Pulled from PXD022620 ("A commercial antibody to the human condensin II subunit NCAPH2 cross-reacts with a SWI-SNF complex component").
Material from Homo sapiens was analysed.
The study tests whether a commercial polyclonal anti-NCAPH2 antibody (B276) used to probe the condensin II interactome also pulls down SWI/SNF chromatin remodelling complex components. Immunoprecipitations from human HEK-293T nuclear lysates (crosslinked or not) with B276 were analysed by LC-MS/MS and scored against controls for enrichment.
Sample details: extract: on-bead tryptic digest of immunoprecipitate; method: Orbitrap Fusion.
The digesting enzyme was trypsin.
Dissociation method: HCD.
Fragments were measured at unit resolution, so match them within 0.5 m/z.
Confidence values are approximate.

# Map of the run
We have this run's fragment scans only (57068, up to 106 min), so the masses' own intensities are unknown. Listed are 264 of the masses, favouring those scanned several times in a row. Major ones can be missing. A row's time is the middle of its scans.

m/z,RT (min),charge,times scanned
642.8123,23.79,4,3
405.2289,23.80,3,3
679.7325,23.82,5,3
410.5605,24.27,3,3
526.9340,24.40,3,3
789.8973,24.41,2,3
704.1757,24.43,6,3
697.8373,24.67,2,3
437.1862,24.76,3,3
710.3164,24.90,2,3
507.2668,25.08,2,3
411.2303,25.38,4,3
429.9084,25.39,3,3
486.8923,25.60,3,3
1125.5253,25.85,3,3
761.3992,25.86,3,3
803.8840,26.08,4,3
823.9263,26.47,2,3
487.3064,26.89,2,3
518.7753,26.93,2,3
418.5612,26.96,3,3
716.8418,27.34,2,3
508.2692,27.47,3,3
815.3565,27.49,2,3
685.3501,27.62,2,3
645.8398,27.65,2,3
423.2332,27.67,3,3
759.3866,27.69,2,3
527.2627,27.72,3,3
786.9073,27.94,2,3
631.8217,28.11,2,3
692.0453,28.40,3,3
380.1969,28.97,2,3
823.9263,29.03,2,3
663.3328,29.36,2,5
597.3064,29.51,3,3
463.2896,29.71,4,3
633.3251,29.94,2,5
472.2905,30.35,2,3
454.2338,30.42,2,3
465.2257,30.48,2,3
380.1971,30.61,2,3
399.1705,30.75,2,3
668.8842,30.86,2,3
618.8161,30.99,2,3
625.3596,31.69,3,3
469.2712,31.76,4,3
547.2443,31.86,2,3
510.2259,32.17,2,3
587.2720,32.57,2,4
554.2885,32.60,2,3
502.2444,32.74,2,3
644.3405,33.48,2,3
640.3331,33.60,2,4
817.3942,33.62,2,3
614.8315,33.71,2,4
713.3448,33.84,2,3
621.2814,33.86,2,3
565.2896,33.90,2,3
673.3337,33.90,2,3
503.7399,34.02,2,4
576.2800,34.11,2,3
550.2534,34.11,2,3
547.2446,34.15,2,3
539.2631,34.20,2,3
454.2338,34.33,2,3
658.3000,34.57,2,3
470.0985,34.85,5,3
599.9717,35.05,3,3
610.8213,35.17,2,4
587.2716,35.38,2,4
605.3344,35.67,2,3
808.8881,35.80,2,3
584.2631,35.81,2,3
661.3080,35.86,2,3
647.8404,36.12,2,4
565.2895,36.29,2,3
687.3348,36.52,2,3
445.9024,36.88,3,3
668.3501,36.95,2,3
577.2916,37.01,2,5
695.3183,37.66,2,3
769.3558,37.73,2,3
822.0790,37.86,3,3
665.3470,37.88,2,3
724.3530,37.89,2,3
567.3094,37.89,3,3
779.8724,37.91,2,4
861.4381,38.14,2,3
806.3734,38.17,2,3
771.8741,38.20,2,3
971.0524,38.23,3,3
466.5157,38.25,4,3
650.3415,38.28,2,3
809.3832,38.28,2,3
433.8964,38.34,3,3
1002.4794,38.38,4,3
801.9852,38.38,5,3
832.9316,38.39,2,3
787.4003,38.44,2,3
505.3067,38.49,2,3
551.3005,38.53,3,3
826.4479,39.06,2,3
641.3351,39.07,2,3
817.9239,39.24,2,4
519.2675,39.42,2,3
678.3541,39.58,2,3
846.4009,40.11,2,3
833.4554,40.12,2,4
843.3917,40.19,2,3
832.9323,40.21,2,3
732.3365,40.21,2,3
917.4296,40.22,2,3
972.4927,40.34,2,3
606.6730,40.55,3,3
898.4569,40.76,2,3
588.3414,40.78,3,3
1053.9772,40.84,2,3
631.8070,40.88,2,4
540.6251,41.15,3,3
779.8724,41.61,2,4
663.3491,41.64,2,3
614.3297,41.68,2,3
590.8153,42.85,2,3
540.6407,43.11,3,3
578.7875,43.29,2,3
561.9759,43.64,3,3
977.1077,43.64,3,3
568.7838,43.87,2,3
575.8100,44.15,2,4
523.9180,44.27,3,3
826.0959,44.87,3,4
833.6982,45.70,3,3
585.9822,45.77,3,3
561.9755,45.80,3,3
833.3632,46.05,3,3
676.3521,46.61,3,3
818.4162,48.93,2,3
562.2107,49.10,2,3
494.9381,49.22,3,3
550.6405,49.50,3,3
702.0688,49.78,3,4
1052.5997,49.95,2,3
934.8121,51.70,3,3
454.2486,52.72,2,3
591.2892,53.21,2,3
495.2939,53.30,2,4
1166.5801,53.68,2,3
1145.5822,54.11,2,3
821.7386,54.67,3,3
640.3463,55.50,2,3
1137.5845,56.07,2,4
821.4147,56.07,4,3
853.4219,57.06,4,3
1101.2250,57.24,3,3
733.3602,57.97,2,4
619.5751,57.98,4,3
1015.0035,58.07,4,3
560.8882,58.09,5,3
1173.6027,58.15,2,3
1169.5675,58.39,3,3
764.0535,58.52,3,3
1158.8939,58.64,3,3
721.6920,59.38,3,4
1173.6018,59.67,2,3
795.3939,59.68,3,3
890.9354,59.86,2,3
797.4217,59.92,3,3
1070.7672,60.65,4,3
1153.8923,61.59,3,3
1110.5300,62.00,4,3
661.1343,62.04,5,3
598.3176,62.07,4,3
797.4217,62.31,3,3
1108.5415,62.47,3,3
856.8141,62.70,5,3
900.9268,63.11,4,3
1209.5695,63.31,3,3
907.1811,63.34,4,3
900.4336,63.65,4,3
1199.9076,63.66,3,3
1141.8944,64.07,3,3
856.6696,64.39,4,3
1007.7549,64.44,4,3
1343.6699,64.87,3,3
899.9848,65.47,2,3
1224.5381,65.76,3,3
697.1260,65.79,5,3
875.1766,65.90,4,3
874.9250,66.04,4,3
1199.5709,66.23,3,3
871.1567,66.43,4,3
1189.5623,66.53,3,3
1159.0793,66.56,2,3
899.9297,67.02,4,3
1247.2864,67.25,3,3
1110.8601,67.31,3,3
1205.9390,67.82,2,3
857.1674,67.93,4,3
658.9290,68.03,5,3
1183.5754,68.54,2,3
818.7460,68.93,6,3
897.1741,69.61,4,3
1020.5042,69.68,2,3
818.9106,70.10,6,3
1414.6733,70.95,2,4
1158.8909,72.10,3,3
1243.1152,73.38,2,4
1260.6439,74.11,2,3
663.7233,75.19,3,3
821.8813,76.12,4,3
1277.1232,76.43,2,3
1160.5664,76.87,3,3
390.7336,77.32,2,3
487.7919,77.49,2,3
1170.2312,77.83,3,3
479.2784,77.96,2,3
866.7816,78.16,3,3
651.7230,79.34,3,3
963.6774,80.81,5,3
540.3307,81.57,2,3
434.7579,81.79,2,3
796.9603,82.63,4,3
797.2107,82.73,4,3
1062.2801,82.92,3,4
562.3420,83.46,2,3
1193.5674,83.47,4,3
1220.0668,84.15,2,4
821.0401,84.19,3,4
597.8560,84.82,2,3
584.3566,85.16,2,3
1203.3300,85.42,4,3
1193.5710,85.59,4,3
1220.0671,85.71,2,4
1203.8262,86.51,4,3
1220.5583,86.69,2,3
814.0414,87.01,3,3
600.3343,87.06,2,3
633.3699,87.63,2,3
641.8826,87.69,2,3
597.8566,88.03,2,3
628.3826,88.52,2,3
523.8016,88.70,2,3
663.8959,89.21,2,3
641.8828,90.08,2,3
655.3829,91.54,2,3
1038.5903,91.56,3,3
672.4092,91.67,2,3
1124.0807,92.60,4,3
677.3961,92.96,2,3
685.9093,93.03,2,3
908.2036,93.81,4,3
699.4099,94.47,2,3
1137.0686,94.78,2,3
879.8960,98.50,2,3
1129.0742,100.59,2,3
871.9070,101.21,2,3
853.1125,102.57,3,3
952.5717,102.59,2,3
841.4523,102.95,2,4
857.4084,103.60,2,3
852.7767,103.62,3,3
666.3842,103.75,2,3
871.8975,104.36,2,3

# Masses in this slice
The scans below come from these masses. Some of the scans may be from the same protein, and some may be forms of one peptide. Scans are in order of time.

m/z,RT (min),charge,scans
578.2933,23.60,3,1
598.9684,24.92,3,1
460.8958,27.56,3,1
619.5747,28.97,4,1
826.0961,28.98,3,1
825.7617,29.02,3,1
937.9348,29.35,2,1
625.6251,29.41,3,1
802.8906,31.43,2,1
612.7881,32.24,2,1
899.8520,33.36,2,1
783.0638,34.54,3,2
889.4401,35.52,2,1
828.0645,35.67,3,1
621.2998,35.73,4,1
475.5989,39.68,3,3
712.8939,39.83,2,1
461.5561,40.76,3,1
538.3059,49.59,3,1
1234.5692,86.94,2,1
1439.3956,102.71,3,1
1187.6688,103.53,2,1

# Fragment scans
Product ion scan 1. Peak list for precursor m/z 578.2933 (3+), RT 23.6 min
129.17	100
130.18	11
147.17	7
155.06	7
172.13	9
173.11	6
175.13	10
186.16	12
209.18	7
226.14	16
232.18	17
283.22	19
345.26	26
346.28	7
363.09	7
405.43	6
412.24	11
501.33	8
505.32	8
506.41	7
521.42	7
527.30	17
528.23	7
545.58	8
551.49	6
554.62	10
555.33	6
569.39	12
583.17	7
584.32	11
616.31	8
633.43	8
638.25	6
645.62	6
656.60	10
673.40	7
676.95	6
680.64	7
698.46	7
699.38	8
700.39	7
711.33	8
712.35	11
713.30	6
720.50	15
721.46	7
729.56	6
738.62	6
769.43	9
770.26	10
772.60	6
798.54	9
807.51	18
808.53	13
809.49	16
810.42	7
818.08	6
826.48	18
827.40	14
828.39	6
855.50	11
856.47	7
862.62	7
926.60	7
Possible peptides:
1) KSPLGGGGGSGASSQAACLK - good
Protein: Male-specific lethal 1 homolog (MSL1, Q68DK7)
Fragment ions:
ion	m/z
y(1)-H2O	129.17
y(3)-H2O	345.26
y(8)	807.51
y(7)	720.50
b(11)	855.50
b(10)	798.54
y(5)	505.32
y(6)	633.43
b(11) isotope	856.47
y(7) isotope	721.46
b(12)	926.60
y(1)	147.17

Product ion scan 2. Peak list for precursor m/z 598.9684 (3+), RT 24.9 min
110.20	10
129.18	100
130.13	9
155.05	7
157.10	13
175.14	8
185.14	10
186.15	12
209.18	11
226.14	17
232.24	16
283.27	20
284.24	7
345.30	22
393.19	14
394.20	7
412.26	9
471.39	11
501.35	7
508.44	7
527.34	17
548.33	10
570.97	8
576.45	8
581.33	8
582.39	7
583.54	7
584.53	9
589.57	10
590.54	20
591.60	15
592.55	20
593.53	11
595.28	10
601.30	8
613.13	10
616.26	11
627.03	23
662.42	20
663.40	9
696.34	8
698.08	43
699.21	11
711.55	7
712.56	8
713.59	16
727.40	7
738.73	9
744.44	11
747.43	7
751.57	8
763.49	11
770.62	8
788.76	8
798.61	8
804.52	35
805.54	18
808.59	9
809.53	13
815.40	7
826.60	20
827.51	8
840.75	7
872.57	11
Possible peptides:
1) QAGIGGEPAAAGAGCSPRPK - good
Protein: Male-specific lethal 1 homolog (MSL1, Q68DK7)
Fragment ions:
ion	m/z
y(1)-H2O or b(3)++	129.18
b(17)++	698.08
y(2)-H2O	226.14
y(16)++	713.59
y(9)	872.57
y(7)	744.44
b(7)-H2O	595.28
b(7)	613.13
y(5)	584.53
y(18)++	798.61
y(7)-NH3	727.40
y(8)	815.40

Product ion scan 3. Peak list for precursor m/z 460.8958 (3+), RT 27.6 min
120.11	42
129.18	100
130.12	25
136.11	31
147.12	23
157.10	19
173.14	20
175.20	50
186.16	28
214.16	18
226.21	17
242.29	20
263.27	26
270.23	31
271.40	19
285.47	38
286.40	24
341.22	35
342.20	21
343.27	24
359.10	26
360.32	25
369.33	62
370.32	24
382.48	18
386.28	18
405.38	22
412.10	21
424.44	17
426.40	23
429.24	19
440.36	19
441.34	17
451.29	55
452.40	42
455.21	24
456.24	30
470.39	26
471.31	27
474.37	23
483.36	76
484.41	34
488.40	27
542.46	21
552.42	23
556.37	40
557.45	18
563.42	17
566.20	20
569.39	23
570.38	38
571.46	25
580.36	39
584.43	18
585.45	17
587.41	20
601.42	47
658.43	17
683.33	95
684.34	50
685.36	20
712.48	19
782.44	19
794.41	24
Possible peptides:
1) RLVNSQCEFER - good
Protein: Bromodomain-containing protein 7 (BRD7, Q9NPI1)
Fragment ions:
ion	m/z
a(1)	129.18
y(5)	683.33
b(4)	483.36
b(3)	369.33
y(3)	451.29
y(5) isotope	684.34
y(1)	175.20
immonium F	120.11
y(9)++	556.37
y(4)	580.36
b(5)	570.38
b(4) isotope	484.41
b(2)	270.23
y(6)-NH3	794.41
p-H2O+++	455.21
b(5)-H2O	552.42
a(2) or b(4)++	242.29
y(3)++	226.21

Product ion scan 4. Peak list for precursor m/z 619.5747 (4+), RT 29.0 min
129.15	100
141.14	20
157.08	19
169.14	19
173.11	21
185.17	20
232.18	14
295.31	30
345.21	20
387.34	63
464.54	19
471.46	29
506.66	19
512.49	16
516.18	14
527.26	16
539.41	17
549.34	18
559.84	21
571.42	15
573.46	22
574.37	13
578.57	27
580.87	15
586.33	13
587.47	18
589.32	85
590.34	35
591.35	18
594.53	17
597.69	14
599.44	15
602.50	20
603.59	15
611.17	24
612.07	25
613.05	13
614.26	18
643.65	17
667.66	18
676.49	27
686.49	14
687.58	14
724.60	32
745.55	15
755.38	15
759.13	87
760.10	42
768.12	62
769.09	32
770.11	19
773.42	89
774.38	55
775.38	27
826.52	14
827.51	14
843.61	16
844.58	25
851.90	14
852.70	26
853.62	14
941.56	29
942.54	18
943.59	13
Possible peptides:
1) KLKEPGPPLASSQGGSPAPSPAGCGGK - good
Protein: Male-specific lethal 1 homolog (MSL1, Q68DK7)
Fragment ions:
ion	m/z
y(1)-H2O	129.15
y(9)	773.42
y(7)	589.32
y(9)++	387.34
b(16)++	768.12
y(9) isotope	774.38
y(7) isotope	590.34
b(15)++	724.60
y(7)++	295.31
y(11)	941.56
a(4) or y(11)++	471.46
y(8)	676.49
y(10)	844.58
b(13)++	667.66
y(11) isotope	942.54
y(10)-NH3	827.51
y(10)-H2O	826.52

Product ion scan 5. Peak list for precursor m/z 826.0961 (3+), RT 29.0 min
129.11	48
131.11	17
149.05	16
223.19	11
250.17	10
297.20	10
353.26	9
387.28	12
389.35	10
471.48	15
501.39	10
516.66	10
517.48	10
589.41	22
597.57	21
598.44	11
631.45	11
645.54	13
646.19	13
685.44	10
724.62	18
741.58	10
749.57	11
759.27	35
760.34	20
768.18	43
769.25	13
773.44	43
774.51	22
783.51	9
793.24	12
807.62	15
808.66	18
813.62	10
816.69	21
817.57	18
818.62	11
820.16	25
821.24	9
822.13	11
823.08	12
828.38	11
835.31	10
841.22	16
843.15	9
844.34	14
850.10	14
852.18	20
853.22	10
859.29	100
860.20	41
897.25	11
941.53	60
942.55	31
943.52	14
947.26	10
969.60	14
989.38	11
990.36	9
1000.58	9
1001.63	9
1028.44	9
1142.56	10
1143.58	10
Possible peptides:
1) KLKEPGPPLASSQGGSPAPSPAGCGGK picked at isotope +1 - good
Protein: Male-specific lethal 1 homolog (MSL1, Q68DK7)
Fragment ions:
ion	m/z
y(11)	941.53
y(1)-H2O	129.11
b(16)++	768.18
y(9)	773.44
y(11) isotope	942.55
p-H2O+++	820.16
y(9) isotope	774.51
y(7)	589.41
b(17)++	816.69
b(18)++	852.18
b(15)++	724.62
y(11)++ or a(4)	471.48
b(17)-H2O++	807.62
y(10)	844.34
y(9)++	387.28
y(23)++	989.38
y(14)	1142.56
b(10)++	516.66
b(4)++	250.17
b(3)-NH3	353.26
b(18)-H2O++	843.15
y(12) or b(22)++	1028.44

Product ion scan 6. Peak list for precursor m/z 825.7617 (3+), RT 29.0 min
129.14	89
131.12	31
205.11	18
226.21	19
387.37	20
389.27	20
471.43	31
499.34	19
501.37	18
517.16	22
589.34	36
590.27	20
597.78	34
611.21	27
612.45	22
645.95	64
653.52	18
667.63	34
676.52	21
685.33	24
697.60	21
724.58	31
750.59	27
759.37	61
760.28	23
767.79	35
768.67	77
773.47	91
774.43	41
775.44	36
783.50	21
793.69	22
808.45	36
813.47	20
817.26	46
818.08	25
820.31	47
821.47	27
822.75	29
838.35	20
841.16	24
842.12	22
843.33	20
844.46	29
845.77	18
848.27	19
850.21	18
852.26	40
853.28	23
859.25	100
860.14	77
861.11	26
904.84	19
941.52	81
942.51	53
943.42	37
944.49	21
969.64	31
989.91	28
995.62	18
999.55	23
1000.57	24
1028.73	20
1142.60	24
Same neutral mass as scan 4, at another charge and at about the same time. Recurring here: scan 4's b(15)++, b(16)++, y(7), y(8), y(9), y(9)++, y(10) and y(11).
Possible peptides:
1) KLKEPGPPLASSQGGSPAPSPAGCGGK - good
Protein: Male-specific lethal 1 homolog (MSL1, Q68DK7)
Fragment ions:
ion	m/z
y(9)	773.47
y(1)-H2O	129.14
y(11)	941.52
y(11) isotope	942.51
y(9) isotope	774.43
b(18)++	852.26
y(7)	589.34
b(16)++	767.79
b(13)++	667.63
y(3)++	131.12
y(11)++ or a(4)	471.43
b(15)++	724.58
y(10)	844.46
b(7)	750.59
y(14)	1142.60
y(26)+++	783.50
y(8)	676.52
y(9)++	387.37
b(4)	499.34
b(6)	653.52

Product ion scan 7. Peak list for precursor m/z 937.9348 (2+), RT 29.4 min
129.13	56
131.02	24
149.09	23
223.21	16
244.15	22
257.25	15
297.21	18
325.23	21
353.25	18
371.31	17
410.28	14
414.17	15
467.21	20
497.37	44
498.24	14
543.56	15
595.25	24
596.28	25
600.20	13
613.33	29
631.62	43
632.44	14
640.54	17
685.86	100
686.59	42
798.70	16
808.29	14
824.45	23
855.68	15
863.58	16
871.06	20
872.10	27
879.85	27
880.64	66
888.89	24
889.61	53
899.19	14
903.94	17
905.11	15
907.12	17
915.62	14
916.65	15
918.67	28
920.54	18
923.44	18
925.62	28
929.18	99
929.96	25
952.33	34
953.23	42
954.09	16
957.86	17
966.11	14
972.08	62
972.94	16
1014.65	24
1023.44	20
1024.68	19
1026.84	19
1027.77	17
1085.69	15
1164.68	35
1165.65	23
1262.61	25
Compared with scan 2, the neutral mass is about 79.97 Da heavier. Shared peaks include scan 2's b(7). Moved by the same mass: that scan's y(7) to 824.45, y(9) to 952.33.
Possible peptides:
1) QAGIGGEPAAAGAGCS[+79.9663]PRPK - good
Protein: Male-specific lethal 1 homolog (MSL1, Q68DK7)
Fragment ions:
ion	m/z
p-H2O++	929.18
y(1)-H2O	129.13
y(4)	497.37
y(13)++	631.62
y(13)-H3PO4	1164.68
y(9)	952.33
b(7)	613.33
b(7)-NH3	596.28
y(13)	1262.61
p-H3PO4++	888.89
b(7)-H2O	595.25
y(7)	824.45
y(2)	244.15
y(10)	1023.44
b(6)-NH3	467.21
b(11)	923.44
b(4)-NH3	353.25
b(3)	257.25
y(4) isotope	498.24
b(5)-NH3	410.28

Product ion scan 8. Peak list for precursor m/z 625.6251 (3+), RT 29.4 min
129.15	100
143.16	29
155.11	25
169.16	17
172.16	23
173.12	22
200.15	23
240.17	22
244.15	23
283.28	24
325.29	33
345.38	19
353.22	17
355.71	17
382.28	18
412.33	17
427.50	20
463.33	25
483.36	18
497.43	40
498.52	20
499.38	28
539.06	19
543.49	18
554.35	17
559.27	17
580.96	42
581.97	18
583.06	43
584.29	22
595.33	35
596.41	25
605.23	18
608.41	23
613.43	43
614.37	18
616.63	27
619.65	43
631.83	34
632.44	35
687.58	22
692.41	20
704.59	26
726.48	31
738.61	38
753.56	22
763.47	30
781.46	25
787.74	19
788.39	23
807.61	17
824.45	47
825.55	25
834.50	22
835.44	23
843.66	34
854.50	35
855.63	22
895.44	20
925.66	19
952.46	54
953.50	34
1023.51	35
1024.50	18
Same neutral mass as scan 7, at another charge and at about the same time. The peaks in common include scan 7's b(7), y(2), y(4), y(7), y(9), y(10) and y(13)++.
Possible peptides:
1) QAGIGGEPAAAGAGCS[+79.9663]PRPK - good
Protein: Male-specific lethal 1 homolog (MSL1, Q68DK7)
Fragment ions:
ion	m/z
y(1)-H2O	129.15
y(9)	952.46
y(7)	824.45
p-H2O+++	619.65
b(7)	613.43
y(4)	497.43
b(17)++	738.61
b(7)-H2O	595.33
y(9)-H3PO4	854.50
y(10)	1023.51
y(9) isotope	953.50
y(13)++	631.83
y(7)-H3PO4	726.48
b(9)-H2O	763.47
y(16)-H3PO4++	704.59
y(7) isotope	825.55
b(9)	781.46
y(10)-H3PO4++	463.33
a(2)	172.16
b(2)	200.15
y(2)	244.15
b(3)-NH3	240.17
y(16)++	753.56
b(10)-H2O	834.50
y(9)-H3PO4 isotope	855.63
y(8)	895.44
b(8)-H2O	692.41
y(10) isotope	1024.50
b(7) isotope	614.37
b(4)-NH3	353.22
b(18)-H2O++	807.61

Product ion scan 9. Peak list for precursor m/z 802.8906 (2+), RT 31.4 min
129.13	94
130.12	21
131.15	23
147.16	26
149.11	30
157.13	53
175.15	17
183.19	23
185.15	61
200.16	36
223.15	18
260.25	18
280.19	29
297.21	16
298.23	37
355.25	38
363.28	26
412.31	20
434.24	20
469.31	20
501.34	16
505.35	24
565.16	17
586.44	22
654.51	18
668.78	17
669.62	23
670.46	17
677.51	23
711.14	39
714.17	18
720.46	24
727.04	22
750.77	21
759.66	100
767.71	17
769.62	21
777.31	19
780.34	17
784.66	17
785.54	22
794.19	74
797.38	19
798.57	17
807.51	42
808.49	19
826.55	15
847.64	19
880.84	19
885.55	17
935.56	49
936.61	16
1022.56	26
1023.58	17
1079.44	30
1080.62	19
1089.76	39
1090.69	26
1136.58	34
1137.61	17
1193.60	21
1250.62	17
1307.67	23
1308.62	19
Relative to scan 1, the neutral mass is about 128.09 Da lighter. The peaks in common include scan 1's y(1), y(5), y(7) and y(8).
Possible peptides:
1) SPLGGGGGSGASSQAACLK - good
Protein: Male-specific lethal 1 homolog (MSL1, Q68DK7)
Fragment ions:
ion	m/z
y(18)++	759.66
y(1)-H2O	129.13
p-H2O++	794.19
b(2)	185.15
a(2)	157.13
y(10)	935.56
y(8)	807.51
y(17)++	711.14
b(4)	355.25
b(3)	298.23
y(13)	1136.58
y(12)	1079.44
b(3)-H2O	280.19
y(3)	363.28
y(11)	1022.56
y(1)	147.16
y(5)	505.35
y(7)	720.46
y(16)	1307.67
y(14)	1193.60
b(6)	469.31
y(4)	434.24
b(5)	412.31
y(8) isotope	808.49
y(12) isotope	1080.62
y(16) isotope	1308.62
y(16)++	654.51
y(2)	260.25
b(12)	885.55
y(13) isotope	1137.61
y(11) isotope	1023.58
b(11)-H2O	780.34
y(15)	1250.62
y(10) isotope	936.61

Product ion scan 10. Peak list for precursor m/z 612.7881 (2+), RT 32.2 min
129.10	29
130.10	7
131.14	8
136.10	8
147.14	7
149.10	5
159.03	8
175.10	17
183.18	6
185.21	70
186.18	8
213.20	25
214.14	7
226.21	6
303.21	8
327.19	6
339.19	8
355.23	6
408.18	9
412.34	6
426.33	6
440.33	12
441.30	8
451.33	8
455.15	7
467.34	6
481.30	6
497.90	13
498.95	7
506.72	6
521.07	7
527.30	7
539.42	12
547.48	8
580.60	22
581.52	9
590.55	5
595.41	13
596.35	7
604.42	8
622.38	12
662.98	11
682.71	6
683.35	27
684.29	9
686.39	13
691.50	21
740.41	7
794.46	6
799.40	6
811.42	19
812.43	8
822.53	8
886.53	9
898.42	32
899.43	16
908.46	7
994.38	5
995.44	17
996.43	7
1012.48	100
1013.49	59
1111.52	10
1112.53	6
Compared with scan 3, this peptide measures about 156.10 Da lighter. Recurring here: that scan's y(1), y(3) and y(5). Shifted by that mass: that scan's b(3) to 213.20 (b(2) here), b(4) to 327.19 (b(3) here).
Possible peptides:
1) LVNSQCEFER - good
Protein: Bromodomain-containing protein 7 (BRD7, Q9NPI1)
Fragment ions:
ion	m/z
y(8)	1012.48
a(2)	185.21
y(8) isotope	1013.49
y(7)	898.42
y(5)	683.35
b(2)	213.20
y(6)	811.42
y(8)-NH3	995.44
y(1)	175.10
y(7) isotope	899.43
y(8)-H2O++	497.90
y(9)	1111.52
y(5) isotope	684.29
y(6) isotope	812.43
y(9)-H2O++	547.48
y(3)	451.33
y(8)-NH3 isotope	996.43
b(3)	327.19
y(6)-NH3	794.46
y(8)++	506.72
y(9) isotope	1112.53
y(8)-H2O	994.38

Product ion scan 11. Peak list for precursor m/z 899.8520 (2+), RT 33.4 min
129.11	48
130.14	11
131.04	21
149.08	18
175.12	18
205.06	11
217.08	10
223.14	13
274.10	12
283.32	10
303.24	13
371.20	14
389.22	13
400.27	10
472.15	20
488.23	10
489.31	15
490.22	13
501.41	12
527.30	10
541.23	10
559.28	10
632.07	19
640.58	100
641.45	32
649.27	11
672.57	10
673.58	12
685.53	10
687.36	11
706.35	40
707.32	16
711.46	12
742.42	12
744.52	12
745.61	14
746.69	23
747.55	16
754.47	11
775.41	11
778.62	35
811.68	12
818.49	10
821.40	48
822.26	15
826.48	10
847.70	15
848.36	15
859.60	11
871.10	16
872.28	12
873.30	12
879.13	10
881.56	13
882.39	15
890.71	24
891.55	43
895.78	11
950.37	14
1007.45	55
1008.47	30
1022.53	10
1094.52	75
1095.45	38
Possible peptides:
1) DGTDTSQSGEDGGCWQR - good
Protein: Bromodomain-containing protein 7 (BRD7, Q9NPI1)
Fragment ions:
ion	m/z
y(10)	1094.52
y(9)	1007.45
y(7)	821.40
y(6)	706.35
y(10) isotope	1095.45
y(9) isotope	1008.47
b(5)-H2O	472.15
y(1)	175.12
y(6) isotope	707.32
y(3)	489.31
y(7) isotope	822.26
b(4)-H2O	371.20
y(8)	950.37
b(5)	490.22
y(2)	303.24
b(4)	389.22
b(3)	274.10
b(7)-H2O	687.36
y(5)	649.27
b(8)-NH3	775.41
b(6)-H2O	559.28

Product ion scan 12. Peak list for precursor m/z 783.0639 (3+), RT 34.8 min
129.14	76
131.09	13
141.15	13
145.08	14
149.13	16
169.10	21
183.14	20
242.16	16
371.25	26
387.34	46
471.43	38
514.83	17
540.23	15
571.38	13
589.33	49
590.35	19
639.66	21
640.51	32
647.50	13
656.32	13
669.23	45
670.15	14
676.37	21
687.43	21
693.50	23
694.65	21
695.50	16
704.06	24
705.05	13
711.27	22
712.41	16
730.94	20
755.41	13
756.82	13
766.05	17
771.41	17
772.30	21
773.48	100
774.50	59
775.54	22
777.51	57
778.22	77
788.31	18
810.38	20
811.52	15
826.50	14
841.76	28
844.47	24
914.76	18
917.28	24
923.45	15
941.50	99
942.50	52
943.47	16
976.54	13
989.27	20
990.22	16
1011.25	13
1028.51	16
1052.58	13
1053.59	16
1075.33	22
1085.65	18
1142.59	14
Relative to scan 6, this peptide measures about 128.09 Da lighter. The peaks in common include that scan's y(3)++, y(7), y(8), y(9), y(9)++, y(10), y(11) and y(14). Moved by the same mass, divided by the ion's charge: that scan's b(4) to 371.25 (b(3) here), b(16)++ to 704.06 (b(15)++ here), b(18)++ to 788.31 (b(17)++ here).
Possible peptides:
1) LKEPGPPLASSQGGSPAPSPAGCGGK - good
Protein: Male-specific lethal 1 homolog (MSL1, Q68DK7)
Fragment ions:
ion	m/z
y(9)	773.48
y(11)	941.50
y(1)-H2O	129.14
y(9) isotope	774.50
p-H2O+++	777.51
y(11) isotope	942.50
y(7)	589.33
y(9)++	387.34
y(11)++	471.43
b(3)	371.25
b(15)++	704.06
y(10)	844.47
y(8)	676.37
y(23)++	989.27
y(7) isotope	590.35
y(13)	1085.65
b(17)++	788.31
y(12)++	514.83
b(2)	242.16
y(12)	1028.51
y(24)++	1053.59
y(11)-H2O	923.45
y(14)	1142.59
y(9)-H2O	755.41
y(3)++	131.09

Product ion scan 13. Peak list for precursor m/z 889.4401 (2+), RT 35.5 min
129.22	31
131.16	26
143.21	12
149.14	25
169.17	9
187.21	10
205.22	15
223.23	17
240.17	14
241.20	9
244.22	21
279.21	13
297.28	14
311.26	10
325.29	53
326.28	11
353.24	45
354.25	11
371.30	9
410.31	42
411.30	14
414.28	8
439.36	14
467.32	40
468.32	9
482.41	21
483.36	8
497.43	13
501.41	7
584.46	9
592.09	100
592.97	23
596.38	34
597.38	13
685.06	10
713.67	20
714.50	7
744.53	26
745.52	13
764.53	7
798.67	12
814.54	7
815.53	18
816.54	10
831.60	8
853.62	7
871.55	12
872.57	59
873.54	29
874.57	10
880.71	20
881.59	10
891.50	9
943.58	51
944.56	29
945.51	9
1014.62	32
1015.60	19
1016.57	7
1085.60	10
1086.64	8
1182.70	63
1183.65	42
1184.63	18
Compared with scan 2, the neutral mass is about 17.02 Da lighter. The peaks in common include that scan's y(5), y(7), y(8), y(9), y(16)++ and y(18)++. Shifted by that mass: that scan's b(7) to 596.38.
Possible peptides:
1) [-17.0265]-QAGIGGEPAAAGAGCSPRPK - good
Protein: Male-specific lethal 1 homolog (MSL1, Q68DK7)
Fragment ions:
ion	m/z
y(13)++	592.09
y(13)	1182.70
y(9)	872.57
a(4)	325.29
y(10)	943.58
b(4)	353.24
b(5)	410.31
y(13) isotope	1183.65
b(6)	467.32
b(7)	596.38
y(11)	1014.62
y(1)-H2O	129.22
y(10) isotope	944.56
y(9) isotope	873.54
y(7)	744.53
y(2)	244.22
y(16)++	713.67
p-H2O++	880.71
y(11) isotope	1015.60
y(8)	815.53
b(3)-NH3	223.23
a(6)	439.36
b(3)	240.17
b(5) isotope	411.30
y(4)	497.43
b(7) isotope	597.38
y(7) isotope	745.52
y(18)++	798.67
b(4) isotope	354.25
y(12)	1085.60
y(15)++	685.06
y(8) isotope	816.54
b(6) isotope	468.32
y(5)	584.46
y(12) isotope	1086.64
b(9)	764.53

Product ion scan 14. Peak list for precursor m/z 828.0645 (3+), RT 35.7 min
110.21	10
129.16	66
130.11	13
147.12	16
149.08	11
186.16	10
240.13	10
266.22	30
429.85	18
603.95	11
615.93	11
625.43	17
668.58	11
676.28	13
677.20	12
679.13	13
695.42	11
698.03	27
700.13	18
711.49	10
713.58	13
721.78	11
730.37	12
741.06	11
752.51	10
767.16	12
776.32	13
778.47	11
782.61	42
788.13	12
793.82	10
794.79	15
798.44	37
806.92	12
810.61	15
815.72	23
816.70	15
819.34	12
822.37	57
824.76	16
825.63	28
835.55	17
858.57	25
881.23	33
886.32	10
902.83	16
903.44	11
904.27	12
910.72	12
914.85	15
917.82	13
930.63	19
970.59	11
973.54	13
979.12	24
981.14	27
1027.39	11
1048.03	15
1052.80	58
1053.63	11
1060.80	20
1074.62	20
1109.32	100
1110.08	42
Possible peptides:
1) HKLFQGYETEEREETELSEK - good
Protein: Male-specific lethal 1 homolog (MSL1, Q68DK7)
Fragment ions:
ion	m/z
y(18)++	1109.32
y(1)-H2O	129.16
y(17)++	1052.80
p-H2O+++	822.37
y(19)+++	782.61
b(2)	266.22
y(16)++	979.12
b(17)++	1060.80
b(15)-H2O++	930.63
y(7)	835.55
y(10)++	625.43
b(13)++	824.76
y(1)	147.12
y(15)++	914.85
b(6)	711.49
immonium H	110.21
y(14)++	886.32

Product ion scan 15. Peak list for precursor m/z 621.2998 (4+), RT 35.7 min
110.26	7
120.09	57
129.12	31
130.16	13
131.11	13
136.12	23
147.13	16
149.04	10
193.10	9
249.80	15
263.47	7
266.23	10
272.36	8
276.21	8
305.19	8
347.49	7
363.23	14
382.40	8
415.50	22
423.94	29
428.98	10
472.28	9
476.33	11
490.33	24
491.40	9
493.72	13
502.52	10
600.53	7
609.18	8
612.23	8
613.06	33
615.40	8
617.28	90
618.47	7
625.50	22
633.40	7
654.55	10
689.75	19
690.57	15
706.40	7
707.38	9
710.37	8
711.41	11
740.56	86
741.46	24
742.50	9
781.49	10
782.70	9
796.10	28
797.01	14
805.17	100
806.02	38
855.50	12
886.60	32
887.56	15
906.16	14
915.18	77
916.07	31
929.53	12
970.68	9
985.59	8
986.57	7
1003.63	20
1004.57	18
Same neutral mass as scan 14, at another charge and at about the same time. The peaks in common include that scan's b(2), b(6), y(1), y(10)++, y(14)++ and y(15)++.
Possible peptides:
1) HKLFQGYETEEREETELSEK - firm
Protein: Male-specific lethal 1 homolog (MSL1, Q68DK7)
Fragment ions:
ion	m/z
y(13)++	805.17
y(12)++	740.56
y(15)++	915.18
immonium F	120.09
y(14)++	886.60
y(1)-H2O	129.12
immonium Y	136.12
y(10)++	625.50
b(8)	1003.63
y(11)++	689.75
y(1)	147.13
y(3)	363.23
y(4)	476.33
b(6)	711.41
b(8)++	502.52
b(2)	266.23
b(5)	654.55
y(2)	276.21
b(8)-H2O	985.59
y(6)	706.40

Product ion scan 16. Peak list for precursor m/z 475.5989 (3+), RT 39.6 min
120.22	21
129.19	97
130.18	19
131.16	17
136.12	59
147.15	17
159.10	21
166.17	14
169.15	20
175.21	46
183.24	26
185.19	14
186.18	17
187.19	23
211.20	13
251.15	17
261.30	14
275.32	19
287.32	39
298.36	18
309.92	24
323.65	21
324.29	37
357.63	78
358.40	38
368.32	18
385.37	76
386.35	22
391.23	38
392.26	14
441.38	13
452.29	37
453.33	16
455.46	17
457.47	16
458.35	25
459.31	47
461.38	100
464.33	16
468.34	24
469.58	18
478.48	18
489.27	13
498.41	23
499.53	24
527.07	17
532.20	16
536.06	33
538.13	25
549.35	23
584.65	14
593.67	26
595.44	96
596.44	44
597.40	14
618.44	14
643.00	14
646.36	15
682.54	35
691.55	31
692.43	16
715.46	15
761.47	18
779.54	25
Possible peptides:
1) WHQPPPSPLPLR - firm
Protein: Male-specific lethal 1 homolog (MSL1, Q68DK7)
Fragment ions:
ion	m/z
y(5)	595.44
y(3)	385.37
y(1)	175.21
y(5) isotope	596.44
b(3)	452.29
b(2)	324.29
y(6)	682.54
y(7)	779.54
b(4)	549.35
y(4)	498.41
y(3) isotope	386.35
b(4)++	275.32
y(3)-NH3	368.32
b(8)-H2O++	455.46
b(8)++	464.33
b(5)	646.36
a(5)	618.44

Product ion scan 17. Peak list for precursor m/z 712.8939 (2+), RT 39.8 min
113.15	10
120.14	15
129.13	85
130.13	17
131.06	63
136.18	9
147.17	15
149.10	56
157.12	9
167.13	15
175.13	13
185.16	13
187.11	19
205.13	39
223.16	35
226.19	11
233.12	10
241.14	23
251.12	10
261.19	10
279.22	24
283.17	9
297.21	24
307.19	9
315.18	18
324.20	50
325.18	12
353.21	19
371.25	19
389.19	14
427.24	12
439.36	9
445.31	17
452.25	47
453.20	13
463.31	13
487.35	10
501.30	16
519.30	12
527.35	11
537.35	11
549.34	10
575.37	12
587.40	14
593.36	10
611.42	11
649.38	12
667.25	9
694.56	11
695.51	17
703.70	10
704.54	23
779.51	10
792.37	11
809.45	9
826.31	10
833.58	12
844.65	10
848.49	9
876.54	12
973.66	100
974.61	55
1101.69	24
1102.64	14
Same neutral mass as scan 16, at another charge and at about the same time. Shared peaks include scan 16's b(2), b(3), b(4), y(1) and y(7).
Possible peptides:
1) WHQPPPSPLPLR - good
Protein: Male-specific lethal 1 homolog (MSL1, Q68DK7)
Fragment ions:
ion	m/z
y(9)	973.66
y(9) isotope	974.61
b(2)	324.20
b(3)	452.25
y(10)	1101.69
y(10) isotope	1102.64
b(3) isotope	453.20
y(1)	175.13
y(8)	876.54
y(7)	779.51
b(4)	549.34
y(9)++	487.35
y(1)-H2O	157.12

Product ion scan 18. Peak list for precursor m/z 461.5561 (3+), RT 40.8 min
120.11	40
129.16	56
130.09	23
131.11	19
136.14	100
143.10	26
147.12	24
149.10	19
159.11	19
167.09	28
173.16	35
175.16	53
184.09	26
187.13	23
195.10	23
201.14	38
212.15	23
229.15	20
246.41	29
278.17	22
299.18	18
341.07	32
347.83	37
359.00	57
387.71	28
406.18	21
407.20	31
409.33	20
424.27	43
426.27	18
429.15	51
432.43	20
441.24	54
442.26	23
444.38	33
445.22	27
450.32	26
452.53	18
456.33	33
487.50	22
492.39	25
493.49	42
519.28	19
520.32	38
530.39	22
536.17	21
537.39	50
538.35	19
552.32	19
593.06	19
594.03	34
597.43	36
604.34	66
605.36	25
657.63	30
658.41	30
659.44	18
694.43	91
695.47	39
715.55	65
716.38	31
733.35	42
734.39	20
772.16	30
Possible peptides:
1) QTHGILEYYCR - good
Protein: Probable ATP-dependent RNA helicase DDX41 (DDX41, Q9UJV9)
Fragment ions:
ion	m/z
immonium Y	136.14
y(4)	604.34
y(3)	441.24
y(1)	175.16
b(5)	537.39
b(4)	424.27
y(5)	733.35
y(4) isotope	605.36
b(2)-H2O	212.15
y(2)	278.17
y(5) isotope	734.39
b(5)-H2O	519.28
b(5) isotope	538.35

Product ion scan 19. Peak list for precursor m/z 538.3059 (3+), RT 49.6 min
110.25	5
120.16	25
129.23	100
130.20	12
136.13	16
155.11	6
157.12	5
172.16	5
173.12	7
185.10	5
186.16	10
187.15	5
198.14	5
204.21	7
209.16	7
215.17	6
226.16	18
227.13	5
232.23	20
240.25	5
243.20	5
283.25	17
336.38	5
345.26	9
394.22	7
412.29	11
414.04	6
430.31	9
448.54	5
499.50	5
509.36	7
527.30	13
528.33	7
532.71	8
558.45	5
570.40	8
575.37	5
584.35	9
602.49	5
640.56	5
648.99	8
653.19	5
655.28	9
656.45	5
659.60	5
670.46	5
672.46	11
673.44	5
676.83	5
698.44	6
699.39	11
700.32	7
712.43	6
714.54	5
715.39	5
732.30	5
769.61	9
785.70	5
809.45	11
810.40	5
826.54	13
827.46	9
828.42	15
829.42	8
Possible peptides:
1) EGNQKVERLEVALK - good
Protein: Optineurin (OPTN, Q96CV9)
Fragment ions:
ion	m/z
y(1)-H2O	129.23
b(3)-H2O	283.25
y(7)	828.42
y(4)-H2O or b(4)-NH3	412.29
y(6)	672.46
y(4)	430.31
y(7) isotope	829.42
y(2)-NH3	243.20
y(6) isotope	673.44

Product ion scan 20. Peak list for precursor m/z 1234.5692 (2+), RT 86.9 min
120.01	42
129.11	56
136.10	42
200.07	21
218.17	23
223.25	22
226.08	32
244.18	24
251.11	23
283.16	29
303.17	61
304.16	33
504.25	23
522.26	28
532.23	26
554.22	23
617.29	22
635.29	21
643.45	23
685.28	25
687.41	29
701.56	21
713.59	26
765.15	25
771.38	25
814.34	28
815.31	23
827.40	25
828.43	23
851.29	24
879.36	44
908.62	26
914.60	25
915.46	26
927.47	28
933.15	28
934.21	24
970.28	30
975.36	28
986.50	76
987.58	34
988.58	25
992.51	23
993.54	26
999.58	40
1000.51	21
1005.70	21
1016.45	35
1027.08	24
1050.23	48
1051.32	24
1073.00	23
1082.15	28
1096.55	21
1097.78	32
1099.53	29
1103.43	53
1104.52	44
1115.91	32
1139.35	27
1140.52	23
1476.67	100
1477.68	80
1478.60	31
Possible peptides:
1) AFSSEIEDLPYLSTTEMYLCR - good
Protein: Male-specific lethal 1 homolog (MSL1, Q68DK7)
Fragment ions:
ion	m/z
y(12)	1476.67
y(12) isotope	1477.68
y(9)	1103.43
y(9) isotope	1104.52
b(8)	879.36
immonium Y	136.10
immonium F	120.01
y(8)	1016.45
y(6)	814.34
y(18)++	1082.15
b(5)	522.26
y(15)-H2O++	908.62
y(7)	915.46
y(5)	685.28
a(8)	851.29
y(4)	554.22
b(5)-H2O	504.25
b(9)	992.51
b(6)-H2O	617.29
b(6)	635.29

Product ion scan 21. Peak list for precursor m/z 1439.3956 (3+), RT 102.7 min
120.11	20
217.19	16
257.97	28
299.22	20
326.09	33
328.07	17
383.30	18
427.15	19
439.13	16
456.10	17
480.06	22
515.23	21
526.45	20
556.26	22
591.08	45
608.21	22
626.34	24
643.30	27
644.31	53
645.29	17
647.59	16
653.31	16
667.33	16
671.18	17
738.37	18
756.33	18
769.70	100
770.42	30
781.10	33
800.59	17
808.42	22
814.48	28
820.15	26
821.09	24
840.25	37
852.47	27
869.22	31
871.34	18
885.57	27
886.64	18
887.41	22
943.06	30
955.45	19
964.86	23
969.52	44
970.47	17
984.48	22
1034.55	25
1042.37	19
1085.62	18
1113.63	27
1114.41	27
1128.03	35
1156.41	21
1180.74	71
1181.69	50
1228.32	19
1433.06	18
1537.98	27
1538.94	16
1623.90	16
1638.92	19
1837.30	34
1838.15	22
Possible peptides: unidentified

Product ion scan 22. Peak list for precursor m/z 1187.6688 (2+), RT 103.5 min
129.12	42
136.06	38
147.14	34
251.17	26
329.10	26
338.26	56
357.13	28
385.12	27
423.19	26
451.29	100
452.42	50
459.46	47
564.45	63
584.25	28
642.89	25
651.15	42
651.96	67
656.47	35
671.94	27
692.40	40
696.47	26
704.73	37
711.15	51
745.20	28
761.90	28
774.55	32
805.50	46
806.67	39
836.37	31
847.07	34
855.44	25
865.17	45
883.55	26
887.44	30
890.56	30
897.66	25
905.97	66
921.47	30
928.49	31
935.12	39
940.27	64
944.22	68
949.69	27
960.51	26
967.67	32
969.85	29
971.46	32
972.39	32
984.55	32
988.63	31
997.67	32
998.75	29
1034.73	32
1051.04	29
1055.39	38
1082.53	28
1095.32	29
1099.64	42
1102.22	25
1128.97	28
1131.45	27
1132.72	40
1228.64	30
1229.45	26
Possible peptides:
1) (pyro)-QILLLQLDLIEQQQQQLQAK - firm
Protein: Male-specific lethal 1 homolog (MSL1, Q68DK7)
Fragment ions:
ion	m/z
b(4)	451.29
y(15)++	905.97
b(5)	564.45
b(3)	338.26
y(4)	459.46
b(7)	805.50
y(1)-H2O	129.12
y(9)	1099.64
b(6)	692.40
y(1)	147.14
y(8)	971.46
y(10)	1228.64
y(9)-NH3	1082.53
y(10) isotope	1229.45

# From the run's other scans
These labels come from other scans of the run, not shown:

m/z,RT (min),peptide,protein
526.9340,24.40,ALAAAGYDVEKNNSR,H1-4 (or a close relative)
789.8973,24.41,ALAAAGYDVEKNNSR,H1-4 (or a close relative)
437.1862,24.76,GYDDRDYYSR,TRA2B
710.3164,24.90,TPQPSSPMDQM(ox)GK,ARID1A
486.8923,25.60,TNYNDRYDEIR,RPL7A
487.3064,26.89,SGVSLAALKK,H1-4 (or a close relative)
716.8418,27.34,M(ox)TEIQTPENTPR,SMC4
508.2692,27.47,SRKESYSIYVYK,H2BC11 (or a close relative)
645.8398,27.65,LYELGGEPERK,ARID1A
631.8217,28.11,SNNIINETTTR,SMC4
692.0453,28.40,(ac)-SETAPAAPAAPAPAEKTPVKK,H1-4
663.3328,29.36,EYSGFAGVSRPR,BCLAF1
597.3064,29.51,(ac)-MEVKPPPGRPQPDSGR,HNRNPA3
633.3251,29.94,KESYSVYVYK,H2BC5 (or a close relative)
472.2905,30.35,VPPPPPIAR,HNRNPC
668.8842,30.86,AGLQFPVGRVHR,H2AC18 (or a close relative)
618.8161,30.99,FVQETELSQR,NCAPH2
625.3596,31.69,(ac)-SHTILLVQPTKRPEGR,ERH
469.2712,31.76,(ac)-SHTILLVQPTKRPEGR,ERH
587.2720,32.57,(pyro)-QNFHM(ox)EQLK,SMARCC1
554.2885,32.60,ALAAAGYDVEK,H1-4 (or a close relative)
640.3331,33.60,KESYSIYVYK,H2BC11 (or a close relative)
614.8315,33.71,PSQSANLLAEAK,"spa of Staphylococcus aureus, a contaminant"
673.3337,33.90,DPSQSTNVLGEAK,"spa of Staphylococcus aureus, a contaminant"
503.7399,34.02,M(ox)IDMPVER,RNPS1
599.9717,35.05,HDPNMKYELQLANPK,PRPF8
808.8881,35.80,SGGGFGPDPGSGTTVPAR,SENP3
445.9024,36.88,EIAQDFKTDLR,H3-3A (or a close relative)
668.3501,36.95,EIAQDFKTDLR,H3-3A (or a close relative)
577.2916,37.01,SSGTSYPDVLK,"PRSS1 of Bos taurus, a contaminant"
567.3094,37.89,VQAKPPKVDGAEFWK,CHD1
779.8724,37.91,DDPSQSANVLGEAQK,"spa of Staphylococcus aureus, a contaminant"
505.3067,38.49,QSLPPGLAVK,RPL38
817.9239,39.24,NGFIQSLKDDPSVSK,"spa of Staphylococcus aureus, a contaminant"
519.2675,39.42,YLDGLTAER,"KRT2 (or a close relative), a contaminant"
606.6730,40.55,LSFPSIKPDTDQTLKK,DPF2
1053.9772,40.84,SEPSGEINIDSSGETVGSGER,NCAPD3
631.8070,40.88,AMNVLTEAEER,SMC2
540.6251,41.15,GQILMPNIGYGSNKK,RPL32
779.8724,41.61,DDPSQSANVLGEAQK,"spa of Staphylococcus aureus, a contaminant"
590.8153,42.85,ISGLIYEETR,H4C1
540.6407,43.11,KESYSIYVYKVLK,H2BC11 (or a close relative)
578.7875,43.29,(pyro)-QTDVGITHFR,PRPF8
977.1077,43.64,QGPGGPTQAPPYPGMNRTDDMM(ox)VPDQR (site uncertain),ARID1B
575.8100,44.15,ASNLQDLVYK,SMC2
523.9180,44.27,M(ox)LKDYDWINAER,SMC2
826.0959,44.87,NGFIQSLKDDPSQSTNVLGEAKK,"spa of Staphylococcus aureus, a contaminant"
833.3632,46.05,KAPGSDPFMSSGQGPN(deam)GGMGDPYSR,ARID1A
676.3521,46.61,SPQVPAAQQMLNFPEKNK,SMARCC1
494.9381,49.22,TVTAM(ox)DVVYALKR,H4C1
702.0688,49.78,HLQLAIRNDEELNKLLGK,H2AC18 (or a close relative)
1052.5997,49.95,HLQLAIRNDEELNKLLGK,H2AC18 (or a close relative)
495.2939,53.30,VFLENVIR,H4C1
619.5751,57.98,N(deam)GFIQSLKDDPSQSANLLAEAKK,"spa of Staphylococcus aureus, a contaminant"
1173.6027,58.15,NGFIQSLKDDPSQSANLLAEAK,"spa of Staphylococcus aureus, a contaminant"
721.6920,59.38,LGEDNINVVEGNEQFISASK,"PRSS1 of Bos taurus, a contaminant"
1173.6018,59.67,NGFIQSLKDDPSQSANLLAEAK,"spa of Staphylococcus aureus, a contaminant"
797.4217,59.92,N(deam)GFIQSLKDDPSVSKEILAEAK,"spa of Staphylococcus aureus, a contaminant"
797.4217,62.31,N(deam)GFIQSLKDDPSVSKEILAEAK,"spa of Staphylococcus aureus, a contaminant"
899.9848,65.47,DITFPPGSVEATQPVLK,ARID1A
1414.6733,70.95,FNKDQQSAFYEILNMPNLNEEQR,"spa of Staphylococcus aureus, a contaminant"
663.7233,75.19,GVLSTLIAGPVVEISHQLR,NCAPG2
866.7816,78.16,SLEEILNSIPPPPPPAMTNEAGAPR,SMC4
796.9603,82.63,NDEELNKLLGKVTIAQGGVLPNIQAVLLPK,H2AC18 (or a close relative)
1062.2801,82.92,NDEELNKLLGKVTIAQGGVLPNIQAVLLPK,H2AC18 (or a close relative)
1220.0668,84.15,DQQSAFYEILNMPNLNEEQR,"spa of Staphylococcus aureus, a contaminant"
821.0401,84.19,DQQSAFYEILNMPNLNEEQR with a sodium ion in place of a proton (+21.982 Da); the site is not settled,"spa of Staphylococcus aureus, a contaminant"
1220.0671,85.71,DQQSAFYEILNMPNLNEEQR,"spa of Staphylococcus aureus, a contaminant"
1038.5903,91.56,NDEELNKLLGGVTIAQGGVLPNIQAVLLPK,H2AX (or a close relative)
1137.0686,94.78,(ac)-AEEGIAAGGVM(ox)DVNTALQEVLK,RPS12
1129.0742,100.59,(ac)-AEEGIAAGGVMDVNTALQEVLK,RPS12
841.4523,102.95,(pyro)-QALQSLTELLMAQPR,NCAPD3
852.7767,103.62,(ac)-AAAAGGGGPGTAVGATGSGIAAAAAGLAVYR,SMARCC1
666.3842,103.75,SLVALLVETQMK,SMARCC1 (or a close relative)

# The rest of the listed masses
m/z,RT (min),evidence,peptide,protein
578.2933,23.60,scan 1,KSPLGGGGGSGASSQAACLK,MSL1
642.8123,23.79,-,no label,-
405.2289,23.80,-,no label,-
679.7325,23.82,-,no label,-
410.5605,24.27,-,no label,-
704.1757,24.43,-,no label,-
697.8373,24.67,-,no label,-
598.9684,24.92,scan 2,QAGIGGEPAAAGAGCSPRPK,MSL1
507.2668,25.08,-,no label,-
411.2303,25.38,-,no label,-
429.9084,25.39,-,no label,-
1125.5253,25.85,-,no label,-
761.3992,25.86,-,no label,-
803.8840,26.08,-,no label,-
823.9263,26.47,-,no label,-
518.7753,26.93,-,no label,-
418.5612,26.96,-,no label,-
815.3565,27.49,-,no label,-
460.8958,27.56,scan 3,RLVNSQCEFER,BRD7
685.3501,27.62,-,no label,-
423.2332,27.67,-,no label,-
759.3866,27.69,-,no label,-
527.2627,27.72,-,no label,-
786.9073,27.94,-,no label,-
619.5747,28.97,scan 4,KLKEPGPPLASSQGGSPAPSPAGCGGK,MSL1
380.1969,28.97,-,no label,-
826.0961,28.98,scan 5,KLKEPGPPLASSQGGSPAPSPAGCGGK picked at isotope +1,MSL1
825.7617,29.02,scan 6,KLKEPGPPLASSQGGSPAPSPAGCGGK,MSL1
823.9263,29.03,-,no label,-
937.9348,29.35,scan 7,QAGIGGEPAAAGAGCS[+79.9663]PRPK,MSL1
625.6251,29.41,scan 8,QAGIGGEPAAAGAGCS[+79.9663]PRPK,MSL1
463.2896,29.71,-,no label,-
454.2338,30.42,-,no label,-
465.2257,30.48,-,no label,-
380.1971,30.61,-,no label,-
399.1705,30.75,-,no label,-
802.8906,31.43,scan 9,SPLGGGGGSGASSQAACLK,MSL1
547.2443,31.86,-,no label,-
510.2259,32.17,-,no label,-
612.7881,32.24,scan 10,LVNSQCEFER,BRD7
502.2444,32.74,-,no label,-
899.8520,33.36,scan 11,DGTDTSQSGEDGGCWQR,BRD7
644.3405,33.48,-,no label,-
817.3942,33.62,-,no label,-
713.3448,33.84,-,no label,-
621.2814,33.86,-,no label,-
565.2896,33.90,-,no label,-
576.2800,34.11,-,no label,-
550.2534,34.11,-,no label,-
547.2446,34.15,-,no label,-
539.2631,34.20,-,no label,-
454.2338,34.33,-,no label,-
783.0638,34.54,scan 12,LKEPGPPLASSQGGSPAPSPAGCGGK,MSL1
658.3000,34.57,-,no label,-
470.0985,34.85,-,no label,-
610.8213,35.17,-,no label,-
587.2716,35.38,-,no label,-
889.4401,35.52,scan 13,[-17.0265]-QAGIGGEPAAAGAGCSPRPK,MSL1
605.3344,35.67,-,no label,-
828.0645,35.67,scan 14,HKLFQGYETEEREETELSEK,MSL1
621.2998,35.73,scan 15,HKLFQGYETEEREETELSEK,MSL1
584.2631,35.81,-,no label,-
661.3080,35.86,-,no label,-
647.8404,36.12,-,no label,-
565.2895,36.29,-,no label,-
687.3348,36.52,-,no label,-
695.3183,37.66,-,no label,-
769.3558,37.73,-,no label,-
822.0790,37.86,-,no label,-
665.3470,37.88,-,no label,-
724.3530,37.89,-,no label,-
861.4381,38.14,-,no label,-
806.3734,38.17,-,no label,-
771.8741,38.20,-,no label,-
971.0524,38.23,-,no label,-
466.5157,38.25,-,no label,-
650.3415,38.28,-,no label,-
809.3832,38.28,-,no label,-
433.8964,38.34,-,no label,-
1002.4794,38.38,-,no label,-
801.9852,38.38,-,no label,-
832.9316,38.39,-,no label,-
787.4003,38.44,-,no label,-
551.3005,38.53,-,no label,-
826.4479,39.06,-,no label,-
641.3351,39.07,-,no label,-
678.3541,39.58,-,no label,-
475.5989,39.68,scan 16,WHQPPPSPLPLR,MSL1
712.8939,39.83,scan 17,WHQPPPSPLPLR,MSL1
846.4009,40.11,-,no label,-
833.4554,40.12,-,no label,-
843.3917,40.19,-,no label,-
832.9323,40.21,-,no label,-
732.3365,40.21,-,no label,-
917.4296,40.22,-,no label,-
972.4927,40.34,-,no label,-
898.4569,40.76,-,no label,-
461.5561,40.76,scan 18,QTHGILEYYCR,DDX41
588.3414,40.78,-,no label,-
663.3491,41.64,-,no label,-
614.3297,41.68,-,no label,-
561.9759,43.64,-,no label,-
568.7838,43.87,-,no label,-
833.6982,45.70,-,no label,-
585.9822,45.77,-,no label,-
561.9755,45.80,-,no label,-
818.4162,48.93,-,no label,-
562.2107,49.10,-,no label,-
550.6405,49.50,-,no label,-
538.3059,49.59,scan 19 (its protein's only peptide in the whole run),EGNQKVERLEVALK,OPTN (rests on one peptide)
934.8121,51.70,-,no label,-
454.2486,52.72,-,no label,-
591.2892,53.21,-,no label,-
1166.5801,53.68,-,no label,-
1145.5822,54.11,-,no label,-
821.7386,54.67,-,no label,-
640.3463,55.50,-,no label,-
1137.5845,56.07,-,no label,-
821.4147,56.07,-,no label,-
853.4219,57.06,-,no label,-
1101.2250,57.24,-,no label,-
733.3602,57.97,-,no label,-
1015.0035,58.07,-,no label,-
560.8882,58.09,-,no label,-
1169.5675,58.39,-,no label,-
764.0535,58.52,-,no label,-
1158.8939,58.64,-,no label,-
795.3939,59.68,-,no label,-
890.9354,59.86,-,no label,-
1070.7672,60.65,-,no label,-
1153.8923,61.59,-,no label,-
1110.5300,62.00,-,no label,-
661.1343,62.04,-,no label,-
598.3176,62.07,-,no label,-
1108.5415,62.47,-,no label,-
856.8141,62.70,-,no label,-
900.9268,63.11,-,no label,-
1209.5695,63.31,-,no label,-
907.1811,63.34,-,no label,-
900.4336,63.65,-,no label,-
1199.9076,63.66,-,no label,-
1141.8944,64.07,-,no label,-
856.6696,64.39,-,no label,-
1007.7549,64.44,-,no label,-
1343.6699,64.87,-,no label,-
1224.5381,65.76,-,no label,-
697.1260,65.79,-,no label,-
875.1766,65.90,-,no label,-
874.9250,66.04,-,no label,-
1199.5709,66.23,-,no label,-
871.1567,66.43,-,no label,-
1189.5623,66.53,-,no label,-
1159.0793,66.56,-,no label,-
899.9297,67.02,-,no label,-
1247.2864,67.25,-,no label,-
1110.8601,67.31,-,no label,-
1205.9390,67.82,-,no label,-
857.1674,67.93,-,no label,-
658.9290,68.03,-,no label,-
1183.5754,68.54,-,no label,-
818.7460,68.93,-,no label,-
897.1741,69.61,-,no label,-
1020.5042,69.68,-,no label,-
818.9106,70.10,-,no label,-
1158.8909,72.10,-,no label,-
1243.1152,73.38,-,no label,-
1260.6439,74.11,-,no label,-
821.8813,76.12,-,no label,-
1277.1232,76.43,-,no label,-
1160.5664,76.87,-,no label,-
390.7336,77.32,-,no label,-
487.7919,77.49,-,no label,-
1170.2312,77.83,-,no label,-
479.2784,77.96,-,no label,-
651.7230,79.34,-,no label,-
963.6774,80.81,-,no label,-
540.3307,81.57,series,"probably an ethoxylated polymer, in a series 44.026 Da apart in neutral mass",-
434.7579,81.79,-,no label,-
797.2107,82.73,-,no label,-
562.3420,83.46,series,"probably an ethoxylated polymer, in a series 44.026 Da apart in neutral mass",-
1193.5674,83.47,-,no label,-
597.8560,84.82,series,"probably an ethoxylated polymer, in a series 44.026 Da apart in neutral mass",-
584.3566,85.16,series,"probably an ethoxylated polymer, in a series 44.026 Da apart in neutral mass",-
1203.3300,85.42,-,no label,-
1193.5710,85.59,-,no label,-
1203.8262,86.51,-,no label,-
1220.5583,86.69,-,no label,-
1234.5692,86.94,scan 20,AFSSEIEDLPYLSTTEMYLCR,MSL1
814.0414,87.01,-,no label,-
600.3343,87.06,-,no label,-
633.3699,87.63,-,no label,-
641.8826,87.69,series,"probably an ethoxylated polymer, in a series 44.026 Da apart in neutral mass",-
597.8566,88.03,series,"probably an ethoxylated polymer, in a series 44.026 Da apart in neutral mass",-
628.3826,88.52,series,"probably an ethoxylated polymer, in a series 44.026 Da apart in neutral mass",-
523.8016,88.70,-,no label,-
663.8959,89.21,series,"probably an ethoxylated polymer, in a series 44.026 Da apart in neutral mass",-
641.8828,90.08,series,"probably an ethoxylated polymer, in a series 44.026 Da apart in neutral mass",-
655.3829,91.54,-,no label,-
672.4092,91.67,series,"probably an ethoxylated polymer, in a series 44.026 Da apart in neutral mass",-
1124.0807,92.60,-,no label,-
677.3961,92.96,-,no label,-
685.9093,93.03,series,"probably an ethoxylated polymer, in a series 44.026 Da apart in neutral mass",-
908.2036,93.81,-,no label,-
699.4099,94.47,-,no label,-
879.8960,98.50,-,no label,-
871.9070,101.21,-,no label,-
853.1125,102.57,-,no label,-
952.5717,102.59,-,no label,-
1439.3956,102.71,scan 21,no label,-
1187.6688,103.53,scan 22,(pyro)-QILLLQLDLIEQQQQQLQAK,MSL1
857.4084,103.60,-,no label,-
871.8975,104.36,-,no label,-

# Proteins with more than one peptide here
- Scans 1, 2, 4, 5, 6, 7, 8, 9, 12, 13, 14, 15, 16, 17, 20 and 22: 9 peptides of Male-specific lethal 1 homolog (MSL1, Q68DK7). These scans cover residues 51-77, 111-130, 204-243, 280-299 and 415-447 of its 614 residues.
- Scans 3, 10 and 11: 3 peptides of Bromodomain-containing protein 7 (BRD7, Q9NPI1). These scans cover residues 258-274 and 332-342 of its 651 residues.